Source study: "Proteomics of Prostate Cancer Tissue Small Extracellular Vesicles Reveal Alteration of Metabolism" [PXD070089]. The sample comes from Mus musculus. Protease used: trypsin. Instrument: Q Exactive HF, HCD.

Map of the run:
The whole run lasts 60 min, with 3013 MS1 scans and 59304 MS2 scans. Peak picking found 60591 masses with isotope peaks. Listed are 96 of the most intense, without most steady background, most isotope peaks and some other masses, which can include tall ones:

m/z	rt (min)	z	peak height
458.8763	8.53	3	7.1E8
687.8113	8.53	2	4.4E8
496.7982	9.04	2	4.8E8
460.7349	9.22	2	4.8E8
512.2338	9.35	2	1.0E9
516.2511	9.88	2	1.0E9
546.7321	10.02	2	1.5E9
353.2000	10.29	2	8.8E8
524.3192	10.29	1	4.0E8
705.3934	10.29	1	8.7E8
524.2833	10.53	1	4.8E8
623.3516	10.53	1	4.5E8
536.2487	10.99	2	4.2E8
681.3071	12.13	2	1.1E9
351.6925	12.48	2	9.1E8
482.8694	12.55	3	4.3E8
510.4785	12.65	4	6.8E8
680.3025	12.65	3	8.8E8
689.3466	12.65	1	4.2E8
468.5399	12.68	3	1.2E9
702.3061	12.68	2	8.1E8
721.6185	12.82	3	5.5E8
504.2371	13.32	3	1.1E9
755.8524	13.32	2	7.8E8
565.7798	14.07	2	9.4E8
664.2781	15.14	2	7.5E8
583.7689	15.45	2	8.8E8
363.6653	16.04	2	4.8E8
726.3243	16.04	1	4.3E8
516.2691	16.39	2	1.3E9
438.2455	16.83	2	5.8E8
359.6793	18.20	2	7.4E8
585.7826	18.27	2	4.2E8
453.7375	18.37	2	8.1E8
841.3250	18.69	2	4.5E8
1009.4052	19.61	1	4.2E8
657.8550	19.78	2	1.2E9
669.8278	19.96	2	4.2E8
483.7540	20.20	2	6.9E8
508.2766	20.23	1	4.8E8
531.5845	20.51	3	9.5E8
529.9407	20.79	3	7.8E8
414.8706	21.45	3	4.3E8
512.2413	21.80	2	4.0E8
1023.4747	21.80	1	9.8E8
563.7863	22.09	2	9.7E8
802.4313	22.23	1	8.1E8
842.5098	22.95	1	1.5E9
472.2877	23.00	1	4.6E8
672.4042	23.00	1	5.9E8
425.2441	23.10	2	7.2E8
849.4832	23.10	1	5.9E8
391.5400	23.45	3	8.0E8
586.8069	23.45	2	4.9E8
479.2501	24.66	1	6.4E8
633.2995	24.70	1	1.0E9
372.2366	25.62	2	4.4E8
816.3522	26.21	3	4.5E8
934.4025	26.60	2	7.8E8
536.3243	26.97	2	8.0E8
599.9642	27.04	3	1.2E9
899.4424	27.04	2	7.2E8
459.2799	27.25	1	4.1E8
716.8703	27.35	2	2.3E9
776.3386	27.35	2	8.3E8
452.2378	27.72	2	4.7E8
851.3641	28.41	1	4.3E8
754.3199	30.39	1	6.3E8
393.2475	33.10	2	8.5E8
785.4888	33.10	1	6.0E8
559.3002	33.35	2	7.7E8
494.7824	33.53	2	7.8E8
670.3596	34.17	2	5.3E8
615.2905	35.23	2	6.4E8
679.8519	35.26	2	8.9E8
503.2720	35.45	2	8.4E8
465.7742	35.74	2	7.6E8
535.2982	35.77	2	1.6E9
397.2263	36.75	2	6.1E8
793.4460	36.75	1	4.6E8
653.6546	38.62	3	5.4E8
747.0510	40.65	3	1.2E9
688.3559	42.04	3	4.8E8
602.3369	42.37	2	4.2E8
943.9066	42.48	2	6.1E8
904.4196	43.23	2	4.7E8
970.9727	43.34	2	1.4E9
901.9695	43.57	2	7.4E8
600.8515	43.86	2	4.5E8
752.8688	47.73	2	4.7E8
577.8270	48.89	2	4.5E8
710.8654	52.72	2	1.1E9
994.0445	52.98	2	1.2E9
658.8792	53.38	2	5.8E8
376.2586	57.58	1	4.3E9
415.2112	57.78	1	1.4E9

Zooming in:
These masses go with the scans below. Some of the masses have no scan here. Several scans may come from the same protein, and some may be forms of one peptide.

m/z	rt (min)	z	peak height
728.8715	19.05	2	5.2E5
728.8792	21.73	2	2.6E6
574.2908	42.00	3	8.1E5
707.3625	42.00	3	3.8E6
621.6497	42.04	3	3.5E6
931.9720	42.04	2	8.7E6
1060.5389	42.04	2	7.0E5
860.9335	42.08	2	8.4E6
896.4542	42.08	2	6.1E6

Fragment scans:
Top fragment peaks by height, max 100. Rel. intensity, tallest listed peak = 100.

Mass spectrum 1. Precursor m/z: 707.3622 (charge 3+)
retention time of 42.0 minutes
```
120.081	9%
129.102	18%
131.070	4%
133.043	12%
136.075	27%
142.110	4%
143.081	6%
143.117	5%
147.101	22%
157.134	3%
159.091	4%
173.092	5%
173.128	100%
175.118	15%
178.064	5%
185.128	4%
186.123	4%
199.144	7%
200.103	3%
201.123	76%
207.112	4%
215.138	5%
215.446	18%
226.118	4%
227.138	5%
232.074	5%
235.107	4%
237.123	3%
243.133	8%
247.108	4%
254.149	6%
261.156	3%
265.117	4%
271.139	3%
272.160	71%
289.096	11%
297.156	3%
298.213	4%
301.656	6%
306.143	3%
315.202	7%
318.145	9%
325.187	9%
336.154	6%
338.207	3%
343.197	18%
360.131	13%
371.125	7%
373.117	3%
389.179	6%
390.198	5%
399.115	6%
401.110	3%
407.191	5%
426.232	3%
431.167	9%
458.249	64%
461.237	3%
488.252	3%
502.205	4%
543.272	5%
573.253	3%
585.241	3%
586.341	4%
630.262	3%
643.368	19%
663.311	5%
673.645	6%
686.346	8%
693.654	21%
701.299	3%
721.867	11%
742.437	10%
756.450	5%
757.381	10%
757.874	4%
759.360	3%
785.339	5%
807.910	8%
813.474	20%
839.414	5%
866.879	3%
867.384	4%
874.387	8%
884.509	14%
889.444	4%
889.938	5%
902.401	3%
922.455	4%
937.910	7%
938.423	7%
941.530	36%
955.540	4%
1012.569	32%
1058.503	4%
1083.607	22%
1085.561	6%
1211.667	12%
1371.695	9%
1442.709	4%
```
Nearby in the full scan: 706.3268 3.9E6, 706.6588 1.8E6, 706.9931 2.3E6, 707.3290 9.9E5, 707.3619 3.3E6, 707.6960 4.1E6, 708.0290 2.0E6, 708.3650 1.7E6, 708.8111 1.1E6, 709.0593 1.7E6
Identified fragments:
175.118 y(1) +R
458.249 y(3) +PW
643.368 y(4) +K[Carbamidomethyl]
742.437 y(5) +V
813.474 y(6) +A
884.509 y(7) +A
941.530 y(8) +G
1012.569 y(9) +A
1083.607 y(10) +A
1211.667 y(11) +Q
1371.695 y(12) +C[Carbamidomethyl]
686.346 y(12)²⁺
721.867 y(13)²⁺ +A
757.381 y(14)²⁺ +A
807.910 y(15)²⁺ +T
889.444 y(16)²⁺ +Y
201.123 b(2) +SL
272.160 b(3) +A
343.197 b(4) +A
254.149 b(3)-H2O
325.187 b(4)-H2O
488.252 b(5)-H2O
173.128 a(2)
315.202 a(4)
143.081 AA internal
157.134 LA-CO internal
173.092 TA internal
185.128 LA internal
200.103 QA internal
207.112 AY-CO internal
232.074 AC[Carbamidomethyl] internal
235.107 AY internal
237.123 YT-CO internal
247.108 YT-H2O internal
265.117 YT internal
271.139 QAA internal
289.096 C[Carbamidomethyl]Q internal
306.143 AAY internal
318.145 AYT-H2O internal
336.154 AYT internal
360.131 AC[Carbamidomethyl]Q internal
407.191 AAYT internal
431.167 AAC[Carbamidomethyl]Q internal
133.043 imm. C(cam)
136.075 imm. Y
159.091 imm. W
889.938 y(16)²⁺ 13C
Top hit: SLAAYTAAC[Carbamidomethyl]QAAGAAVK[Carbamidomethyl]PWR (confidence 75%)

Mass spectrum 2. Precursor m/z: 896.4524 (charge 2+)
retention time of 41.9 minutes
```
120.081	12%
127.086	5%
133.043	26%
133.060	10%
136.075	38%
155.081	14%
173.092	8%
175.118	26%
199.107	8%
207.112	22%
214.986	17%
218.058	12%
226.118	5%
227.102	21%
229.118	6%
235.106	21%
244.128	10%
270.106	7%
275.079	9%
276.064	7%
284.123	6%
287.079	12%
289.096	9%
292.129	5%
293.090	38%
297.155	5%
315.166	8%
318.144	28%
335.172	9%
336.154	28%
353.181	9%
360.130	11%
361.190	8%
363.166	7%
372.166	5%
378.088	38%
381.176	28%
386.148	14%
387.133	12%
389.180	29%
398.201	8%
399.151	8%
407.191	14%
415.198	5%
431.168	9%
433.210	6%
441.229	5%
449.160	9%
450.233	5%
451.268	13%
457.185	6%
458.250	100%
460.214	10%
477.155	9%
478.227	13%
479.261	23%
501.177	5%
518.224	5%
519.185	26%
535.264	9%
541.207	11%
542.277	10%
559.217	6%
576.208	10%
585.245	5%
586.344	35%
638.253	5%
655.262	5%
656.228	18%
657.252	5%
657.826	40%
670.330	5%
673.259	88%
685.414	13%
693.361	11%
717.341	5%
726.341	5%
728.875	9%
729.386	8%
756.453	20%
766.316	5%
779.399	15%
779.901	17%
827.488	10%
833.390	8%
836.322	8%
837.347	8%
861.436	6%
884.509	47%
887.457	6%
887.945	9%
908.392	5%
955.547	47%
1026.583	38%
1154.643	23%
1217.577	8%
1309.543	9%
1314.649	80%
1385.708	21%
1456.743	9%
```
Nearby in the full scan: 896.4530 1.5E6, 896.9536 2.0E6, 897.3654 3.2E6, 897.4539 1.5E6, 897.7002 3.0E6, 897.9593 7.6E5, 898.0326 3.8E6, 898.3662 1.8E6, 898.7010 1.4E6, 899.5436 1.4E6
Identified fragments:
175.118 y(1) +R
458.250 y(3) +PW
586.344 y(4) +K
685.414 y(5) +V
756.453 y(6) +A
827.488 y(7) +A
884.509 y(8) +G
955.547 y(9) +A
1026.583 y(10) +A
1154.643 y(11) +Q
1385.708 y(13) +AC[Carbamidomethyl]
693.361 y(13)²⁺
1456.743 y(14) +A
728.875 y(14)²⁺
779.399 y(15)²⁺ +T
235.106 b(2) +AY
336.154 b(3) +T
407.191 b(4) +A
478.227 b(5) +A
638.253 b(6) +C[Carbamidomethyl]
766.316 b(7) +Q
837.347 b(8) +A
908.392 b(9) +A
441.229 y(3)-NH3
318.144 b(3)-H2O
389.180 b(4)-H2O
460.214 b(5)-H2O
207.112 a(2)
450.233 a(5)
887.457 parent-H2O²⁺
887.945 parent-NH3²⁺
155.081 TA-H2O internal
173.092 TA internal
226.118 TAA-H2O internal
244.128 TAA internal
289.096 C[Carbamidomethyl]Q internal
360.130 AC[Carbamidomethyl]Q internal
431.168 AAC[Carbamidomethyl]Q internal
133.043 imm. C(cam)
136.075 imm. Y
779.901 y(15)²⁺ 13C
Top hit: AYTAAC[Carbamidomethyl]QAAGAAVKPWR (confidence 99%)

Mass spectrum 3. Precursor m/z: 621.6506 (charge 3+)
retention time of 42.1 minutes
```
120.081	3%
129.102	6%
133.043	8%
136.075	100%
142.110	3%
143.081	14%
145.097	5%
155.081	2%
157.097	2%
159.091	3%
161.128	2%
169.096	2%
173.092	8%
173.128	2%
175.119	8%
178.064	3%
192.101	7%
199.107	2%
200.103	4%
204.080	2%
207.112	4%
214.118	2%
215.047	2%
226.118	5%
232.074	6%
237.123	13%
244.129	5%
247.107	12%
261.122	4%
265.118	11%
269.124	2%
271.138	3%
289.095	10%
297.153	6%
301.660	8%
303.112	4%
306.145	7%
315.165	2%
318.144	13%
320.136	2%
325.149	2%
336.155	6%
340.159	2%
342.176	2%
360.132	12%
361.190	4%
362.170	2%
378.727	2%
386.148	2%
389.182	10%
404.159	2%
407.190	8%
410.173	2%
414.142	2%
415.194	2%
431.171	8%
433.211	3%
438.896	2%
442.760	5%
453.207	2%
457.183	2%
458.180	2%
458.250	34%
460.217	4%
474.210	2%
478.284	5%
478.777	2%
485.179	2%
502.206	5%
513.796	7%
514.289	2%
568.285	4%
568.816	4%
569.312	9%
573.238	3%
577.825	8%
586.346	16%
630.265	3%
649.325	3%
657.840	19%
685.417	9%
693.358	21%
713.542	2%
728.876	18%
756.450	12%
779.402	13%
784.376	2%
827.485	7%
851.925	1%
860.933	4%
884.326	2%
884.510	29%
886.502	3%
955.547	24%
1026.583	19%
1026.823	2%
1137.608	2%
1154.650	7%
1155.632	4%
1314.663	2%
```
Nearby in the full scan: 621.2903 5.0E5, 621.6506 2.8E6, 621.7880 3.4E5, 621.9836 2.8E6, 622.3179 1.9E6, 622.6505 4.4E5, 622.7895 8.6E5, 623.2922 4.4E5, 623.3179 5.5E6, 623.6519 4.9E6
Compared with scan 2, this peptide measures about 71.04 Da heavier. The peaks in common include that scan's y(7), y(8), y(9), y(10), y(11), y(13)²⁺, y(14)²⁺ and y(15)²⁺. Moved by the same mass: scan 2's b(2) to 306.145 (b(3) here), b(3) to 407.190 (b(4) here).
Identified fragments:
175.119 y(1) +R
458.250 y(3) +PW
586.346 y(4) +K
685.417 y(5) +V
756.450 y(6) +A
378.727 y(6)²⁺
827.485 y(7) +A
884.510 y(8) +G
442.760 y(8)²⁺
955.547 y(9) +A
1026.583 y(10) +A
513.796 y(10)²⁺
1154.650 y(11) +Q
577.825 y(11)²⁺
1314.663 y(12) +C[Carbamidomethyl]
657.840 y(12)²⁺
693.358 y(13)²⁺ +A
728.876 y(14)²⁺ +A
779.402 y(15)²⁺ +T
860.933 y(16)²⁺ +Y
143.081 b(2) +AA
306.145 b(3) +Y
407.190 b(4) +T
1137.608 y(11)-NH3
649.325 y(12)-NH3²⁺
851.925 y(16)-H2O²⁺
389.182 b(4)-H2O
460.217 b(5)-H2O
145.097 TA-CO internal
155.081 TA-H2O internal
173.092 TA internal
200.103 QA internal
204.080 AC[Carbamidomethyl]-CO internal
226.118 TAA-H2O internal
232.074 AC[Carbamidomethyl] internal
237.123 YT-CO internal
244.129 TAA internal
247.107 YT-H2O internal
265.118 YT internal
271.138 QAA internal
289.095 C[Carbamidomethyl]Q internal
303.112 AAC[Carbamidomethyl] internal
318.144 AYT-H2O internal
336.155 AYT internal
360.132 AC[Carbamidomethyl]Q internal
404.159 TAAC[Carbamidomethyl] internal
431.171 AAC[Carbamidomethyl]Q internal
133.043 imm. C(cam)
136.075 imm. Y
159.091 imm. W
Top hit: AAYTAAC[Carbamidomethyl]QAAGAAVKPWR (confidence 99%)

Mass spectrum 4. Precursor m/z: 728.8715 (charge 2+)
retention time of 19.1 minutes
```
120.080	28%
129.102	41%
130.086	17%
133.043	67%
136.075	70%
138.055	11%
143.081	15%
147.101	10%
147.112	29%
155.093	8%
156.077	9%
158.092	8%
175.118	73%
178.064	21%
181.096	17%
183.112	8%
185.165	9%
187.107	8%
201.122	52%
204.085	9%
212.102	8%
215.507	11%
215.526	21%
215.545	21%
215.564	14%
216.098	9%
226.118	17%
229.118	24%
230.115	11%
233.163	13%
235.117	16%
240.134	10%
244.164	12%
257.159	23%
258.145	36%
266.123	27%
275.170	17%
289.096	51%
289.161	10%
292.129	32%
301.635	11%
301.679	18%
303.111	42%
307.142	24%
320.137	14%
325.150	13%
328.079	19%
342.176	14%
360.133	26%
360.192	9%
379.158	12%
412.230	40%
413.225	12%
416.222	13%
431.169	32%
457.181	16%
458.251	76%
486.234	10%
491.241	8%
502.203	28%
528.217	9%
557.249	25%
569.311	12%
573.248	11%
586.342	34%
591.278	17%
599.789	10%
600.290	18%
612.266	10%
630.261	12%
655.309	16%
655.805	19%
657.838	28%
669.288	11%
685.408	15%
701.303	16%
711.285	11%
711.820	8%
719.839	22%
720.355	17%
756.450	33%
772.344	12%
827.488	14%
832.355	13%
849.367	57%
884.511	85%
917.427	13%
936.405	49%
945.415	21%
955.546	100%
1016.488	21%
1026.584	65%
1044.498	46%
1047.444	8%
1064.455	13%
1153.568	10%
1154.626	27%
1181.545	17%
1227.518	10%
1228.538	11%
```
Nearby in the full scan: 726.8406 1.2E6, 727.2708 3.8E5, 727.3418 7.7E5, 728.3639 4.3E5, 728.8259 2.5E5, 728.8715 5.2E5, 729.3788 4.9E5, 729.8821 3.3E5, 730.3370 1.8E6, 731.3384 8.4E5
Compared with scan 2, this peptide measures about 335.16 Da lighter. Shared peaks include that scan's y(4), y(5), y(6), y(7), y(8), y(9), y(10) and y(11).
Identified fragments:
175.118 y(1) +R
458.251 y(3) +PW
586.342 y(4) +K
685.408 y(5) +V
756.450 y(6) +A
827.488 y(7) +A
884.511 y(8) +G
955.546 y(9) +A
1026.584 y(10) +A
1154.626 y(11) +Q
657.838 y(12)²⁺ +C[Carbamidomethyl]
143.081 b(2) +AA
303.111 b(3) +C[Carbamidomethyl]
431.169 b(4) +Q
502.203 b(5) +A
573.248 b(6) +A
630.261 b(7) +G
701.303 b(8) +A
772.344 b(9) +A
158.092 y(1)-NH3
569.311 y(4)-NH3
491.241 b(11)-H2O²⁺
720.355 parent-NH3²⁺
360.133 AC[Carbamidomethyl]Q internal
133.043 imm. C(cam)
Top hit: AAC[Carbamidomethyl]QAAGAAVKPWR (confidence 90%)

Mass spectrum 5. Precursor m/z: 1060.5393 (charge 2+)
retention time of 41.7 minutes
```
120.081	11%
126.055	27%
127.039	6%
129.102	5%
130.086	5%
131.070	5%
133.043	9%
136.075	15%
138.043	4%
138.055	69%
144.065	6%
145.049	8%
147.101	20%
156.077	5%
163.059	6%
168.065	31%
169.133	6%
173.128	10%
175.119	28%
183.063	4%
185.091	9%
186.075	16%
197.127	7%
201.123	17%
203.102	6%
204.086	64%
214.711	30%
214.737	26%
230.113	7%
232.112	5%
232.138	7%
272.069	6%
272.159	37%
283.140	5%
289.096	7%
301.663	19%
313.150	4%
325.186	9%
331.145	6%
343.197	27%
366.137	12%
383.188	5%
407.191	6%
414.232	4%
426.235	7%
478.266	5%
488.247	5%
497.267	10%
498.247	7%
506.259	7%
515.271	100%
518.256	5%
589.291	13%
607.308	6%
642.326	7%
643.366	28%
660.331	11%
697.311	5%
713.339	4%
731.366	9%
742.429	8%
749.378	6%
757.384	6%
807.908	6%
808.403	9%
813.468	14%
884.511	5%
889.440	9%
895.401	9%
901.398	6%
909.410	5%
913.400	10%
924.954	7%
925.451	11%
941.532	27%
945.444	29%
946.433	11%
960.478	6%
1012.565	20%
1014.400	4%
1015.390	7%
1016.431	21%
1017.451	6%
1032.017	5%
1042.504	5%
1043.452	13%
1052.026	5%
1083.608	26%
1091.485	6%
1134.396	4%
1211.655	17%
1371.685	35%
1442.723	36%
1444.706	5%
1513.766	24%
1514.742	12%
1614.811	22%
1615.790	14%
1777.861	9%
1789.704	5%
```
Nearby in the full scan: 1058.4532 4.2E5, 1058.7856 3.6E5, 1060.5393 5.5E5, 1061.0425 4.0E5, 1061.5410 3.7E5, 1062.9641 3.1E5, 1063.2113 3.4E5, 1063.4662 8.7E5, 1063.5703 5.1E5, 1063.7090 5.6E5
Identified fragments: -
Top hit: no peptide assigned

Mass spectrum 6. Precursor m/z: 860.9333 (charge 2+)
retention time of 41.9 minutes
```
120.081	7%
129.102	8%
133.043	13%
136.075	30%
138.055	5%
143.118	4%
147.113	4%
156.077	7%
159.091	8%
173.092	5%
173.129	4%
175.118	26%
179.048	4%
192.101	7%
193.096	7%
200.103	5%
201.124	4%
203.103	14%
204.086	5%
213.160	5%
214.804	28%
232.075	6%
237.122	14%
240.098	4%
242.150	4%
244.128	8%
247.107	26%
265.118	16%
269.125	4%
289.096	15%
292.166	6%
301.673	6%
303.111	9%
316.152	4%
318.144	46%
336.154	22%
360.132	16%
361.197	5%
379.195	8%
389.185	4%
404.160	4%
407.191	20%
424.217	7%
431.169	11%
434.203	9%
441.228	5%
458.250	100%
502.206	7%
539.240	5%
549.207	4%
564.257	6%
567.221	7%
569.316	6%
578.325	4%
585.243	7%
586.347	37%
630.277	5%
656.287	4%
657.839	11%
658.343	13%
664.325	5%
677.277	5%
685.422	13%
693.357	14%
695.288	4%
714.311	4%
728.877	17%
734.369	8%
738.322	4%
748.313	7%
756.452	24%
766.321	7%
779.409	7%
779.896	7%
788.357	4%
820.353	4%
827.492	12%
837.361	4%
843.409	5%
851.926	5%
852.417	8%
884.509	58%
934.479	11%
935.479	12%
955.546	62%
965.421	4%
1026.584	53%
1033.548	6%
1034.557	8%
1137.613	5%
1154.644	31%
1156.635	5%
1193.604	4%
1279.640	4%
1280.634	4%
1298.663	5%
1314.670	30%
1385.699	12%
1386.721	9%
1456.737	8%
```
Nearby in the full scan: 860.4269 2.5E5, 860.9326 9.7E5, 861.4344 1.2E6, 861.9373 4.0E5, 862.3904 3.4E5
Relative to scan 2, this peptide measures about 71.04 Da lighter. The two peak together, so the shorter may have broken off the longer in the ion source. Shared peaks include that scan's y(9), y(10), y(11), y(13), y(13)²⁺, y(14), y(14)²⁺ and y(15)²⁺. Shifted by that mass: scan 2's b(3) to 265.118 (b(2) here), b(4) to 336.154 (b(3) here), b(5) to 407.191 (b(4) here), b(6) to 567.221 (b(5) here), b(7) to 695.288 (b(6) here).
Identified fragments:
175.118 y(1) +R
361.197 y(2) +W
458.250 y(3) +P
586.347 y(4) +K
685.422 y(5) +V
756.452 y(6) +A
827.492 y(7) +A
884.509 y(8) +G
955.546 y(9) +A
1026.584 y(10) +A
1154.644 y(11) +Q
1314.670 y(12) +C[Carbamidomethyl]
657.839 y(12)²⁺
1385.699 y(13) +A
693.357 y(13)²⁺
1456.737 y(14) +A
728.877 y(14)²⁺
779.409 y(15)²⁺ +T
265.118 b(2) +YT
336.154 b(3) +A
407.191 b(4) +A
567.221 b(5) +C[Carbamidomethyl]
695.288 b(6) +Q
766.321 b(7) +A
837.361 b(8) +A
965.421 b(10) +GA
441.228 y(3)-NH3
569.316 y(4)-NH3
1137.613 y(11)-NH3
247.107 b(2)-H2O
318.144 b(3)-H2O
389.185 b(4)-H2O
549.207 b(5)-H2O
677.277 b(6)-H2O
748.313 b(7)-H2O
237.122 a(2)
379.195 a(4)
738.322 a(7)
851.926 parent-H2O²⁺
852.417 parent-NH3²⁺
173.092 TA internal
200.103 QA internal
232.075 AC[Carbamidomethyl] internal
242.150 AAV internal
244.128 TAA internal
289.096 C[Carbamidomethyl]Q internal
303.111 AAC[Carbamidomethyl] internal
360.132 AC[Carbamidomethyl]Q internal
404.160 TAAC[Carbamidomethyl] internal
431.169 AAC[Carbamidomethyl]Q internal
133.043 imm. C(cam)
136.075 imm. Y
159.091 imm. W
658.343 y(12)²⁺ 13C
Top hit: YTAAC[Carbamidomethyl]QAAGAAVKPWR (confidence 99%)

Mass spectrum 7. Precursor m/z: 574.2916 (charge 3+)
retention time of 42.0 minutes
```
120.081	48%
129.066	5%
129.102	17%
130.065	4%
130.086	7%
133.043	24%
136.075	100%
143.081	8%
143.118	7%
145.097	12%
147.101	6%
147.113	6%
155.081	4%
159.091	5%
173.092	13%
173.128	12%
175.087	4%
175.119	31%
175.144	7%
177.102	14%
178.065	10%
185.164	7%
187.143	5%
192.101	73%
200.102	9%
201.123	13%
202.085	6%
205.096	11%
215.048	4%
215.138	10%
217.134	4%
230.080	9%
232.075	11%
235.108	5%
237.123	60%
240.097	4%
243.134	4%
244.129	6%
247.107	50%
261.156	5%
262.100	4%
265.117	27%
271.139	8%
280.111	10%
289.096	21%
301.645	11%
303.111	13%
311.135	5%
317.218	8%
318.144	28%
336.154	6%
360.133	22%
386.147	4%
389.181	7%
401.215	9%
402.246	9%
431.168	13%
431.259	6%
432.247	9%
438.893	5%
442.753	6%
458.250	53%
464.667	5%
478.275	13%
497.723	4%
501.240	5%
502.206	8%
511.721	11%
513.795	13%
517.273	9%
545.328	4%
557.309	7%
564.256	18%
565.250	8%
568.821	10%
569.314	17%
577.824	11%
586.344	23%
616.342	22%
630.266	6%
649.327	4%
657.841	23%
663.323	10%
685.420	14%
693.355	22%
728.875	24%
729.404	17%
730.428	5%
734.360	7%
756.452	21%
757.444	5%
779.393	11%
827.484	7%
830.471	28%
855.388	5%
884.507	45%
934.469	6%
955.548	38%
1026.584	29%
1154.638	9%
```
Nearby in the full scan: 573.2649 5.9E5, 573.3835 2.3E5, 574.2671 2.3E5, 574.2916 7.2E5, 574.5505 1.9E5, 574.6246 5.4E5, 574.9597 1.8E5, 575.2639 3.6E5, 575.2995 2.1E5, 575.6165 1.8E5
Same neutral mass as scan 6, in a different charge state and at about the same time. Recurring here: scan 6's y(8), y(9), y(10), y(11), y(12)²⁺, y(13)²⁺, y(14)²⁺ and y(15)²⁺.
Identified fragments:
175.119 y(1) +R
458.250 y(3) +PW
586.344 y(4) +K
685.420 y(5) +V
756.452 y(6) +A
827.484 y(7) +A
884.507 y(8) +G
442.753 y(8)²⁺
955.548 y(9) +A
478.275 y(9)²⁺
1026.584 y(10) +A
513.795 y(10)²⁺
1154.638 y(11) +Q
577.824 y(11)²⁺
657.841 y(12)²⁺ +C[Carbamidomethyl]
693.355 y(13)²⁺ +A
728.875 y(14)²⁺ +A
779.393 y(15)²⁺ +T
265.117 b(2) +YT
336.154 b(3) +A
569.314 y(4)-NH3
649.327 y(12)-NH3²⁺
247.107 b(2)-H2O
318.144 b(3)-H2O
389.181 b(4)-H2O
237.123 a(2)
129.066 AG internal
143.081 AA internal
145.097 TA-CO internal
155.081 TA-H2O internal
173.092 TA internal
200.102 QA internal
232.075 AC[Carbamidomethyl] internal
244.129 TAA internal
271.139 QAA internal
289.096 C[Carbamidomethyl]Q internal
303.111 AAC[Carbamidomethyl] internal
360.133 AC[Carbamidomethyl]Q internal
431.168 AAC[Carbamidomethyl]Q internal
133.043 imm. C(cam)
136.075 imm. Y
159.091 imm. W
Top hit: YTAAC[Carbamidomethyl]QAAGAAVKPWR (confidence 99%)

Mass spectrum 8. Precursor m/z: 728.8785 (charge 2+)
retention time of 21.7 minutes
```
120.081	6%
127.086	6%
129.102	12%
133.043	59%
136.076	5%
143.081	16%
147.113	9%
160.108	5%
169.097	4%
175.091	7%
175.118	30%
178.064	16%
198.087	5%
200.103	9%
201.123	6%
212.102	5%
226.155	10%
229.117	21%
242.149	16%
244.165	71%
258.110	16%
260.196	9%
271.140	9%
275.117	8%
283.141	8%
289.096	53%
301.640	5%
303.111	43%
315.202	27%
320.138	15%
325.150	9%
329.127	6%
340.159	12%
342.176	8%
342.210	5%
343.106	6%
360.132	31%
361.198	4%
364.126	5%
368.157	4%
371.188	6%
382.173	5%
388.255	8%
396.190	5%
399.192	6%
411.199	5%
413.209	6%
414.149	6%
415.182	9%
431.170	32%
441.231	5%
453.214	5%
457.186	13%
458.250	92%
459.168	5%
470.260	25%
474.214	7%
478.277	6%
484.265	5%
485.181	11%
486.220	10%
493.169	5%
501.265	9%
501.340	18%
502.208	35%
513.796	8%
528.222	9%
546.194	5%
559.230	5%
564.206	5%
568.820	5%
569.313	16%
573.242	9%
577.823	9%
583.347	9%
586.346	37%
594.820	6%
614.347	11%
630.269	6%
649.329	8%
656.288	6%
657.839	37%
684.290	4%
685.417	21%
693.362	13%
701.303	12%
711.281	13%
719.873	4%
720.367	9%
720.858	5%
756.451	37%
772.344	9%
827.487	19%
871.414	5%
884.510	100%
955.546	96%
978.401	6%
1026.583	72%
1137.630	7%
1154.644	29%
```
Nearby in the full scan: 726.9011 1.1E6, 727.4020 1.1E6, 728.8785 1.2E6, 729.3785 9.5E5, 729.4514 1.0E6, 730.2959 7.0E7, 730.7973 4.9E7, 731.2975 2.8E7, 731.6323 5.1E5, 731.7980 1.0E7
The same precursor as scan 4, but 3 min later. Recurring here: scan 4's y(5), y(6), y(7), y(8), y(9), y(10), y(11) and y(12)²⁺.
Identified fragments:
175.118 y(1) +R
361.198 y(2) +W
458.250 y(3) +P
586.346 y(4) +K
685.417 y(5) +V
756.451 y(6) +A
827.487 y(7) +A
884.510 y(8) +G
955.546 y(9) +A
478.277 y(9)²⁺
1026.583 y(10) +A
513.796 y(10)²⁺
1154.644 y(11) +Q
577.823 y(11)²⁺
657.839 y(12)²⁺ +C[Carbamidomethyl]
693.362 y(13)²⁺ +A
143.081 b(2) +AA
303.111 b(3) +C[Carbamidomethyl]
431.170 b(4) +Q
502.208 b(5) +A
573.242 b(6) +A
630.269 b(7) +G
701.303 b(8) +A
772.344 b(9) +A
871.414 b(10) +V
569.313 y(4)-NH3
649.329 y(12)-NH3²⁺
414.149 b(4)-NH3
485.181 b(5)-NH3
275.117 a(3)
474.214 a(5)
719.873 parent-H2O²⁺
720.367 parent-NH3²⁺
200.103 QA internal
226.155 KP internal
242.149 AAV internal
271.140 QAA internal
289.096 C[Carbamidomethyl]Q internal
360.132 AC[Carbamidomethyl]Q internal
133.043 imm. C(cam)
Top hit: AAC[Carbamidomethyl]QAAGAAVKPWR (confidence 99%)

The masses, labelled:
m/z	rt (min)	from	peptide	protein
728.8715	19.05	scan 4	AAC[Carbamidomethyl]QAAGAAVKPWR	Fcgbpl1
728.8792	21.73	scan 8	AAC[Carbamidomethyl]QAAGAAVKPWR	Fcgbpl1
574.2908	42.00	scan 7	YTAAC[Carbamidomethyl]QAAGAAVKPWR	Fcgbpl1
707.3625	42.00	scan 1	SLAAYTAAC[Carbamidomethyl]QAAGAAVK[Carbamidomethyl]PWR (uncertain)	Fcgbpl1, if the peptide is right
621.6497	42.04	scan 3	AAYTAAC[Carbamidomethyl]QAAGAAVKPWR	Fcgbpl1
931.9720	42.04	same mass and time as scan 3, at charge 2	AAYTAAC[Carbamidomethyl]QAAGAAVKPWR	Fcgbpl1
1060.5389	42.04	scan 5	no label	-
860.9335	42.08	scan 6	YTAAC[Carbamidomethyl]QAAGAAVKPWR	Fcgbpl1
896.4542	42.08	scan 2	AYTAAC[Carbamidomethyl]QAAGAAVKPWR	Fcgbpl1

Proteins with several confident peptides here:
- Scans 2, 3, 4, 6, 7 and 8: 4 peptides of Mucin-2 (Fcgbpl1, E9PVG8). These scans cover residues 2271-2288 of its 2581 residues. Scan 1 may belong here too.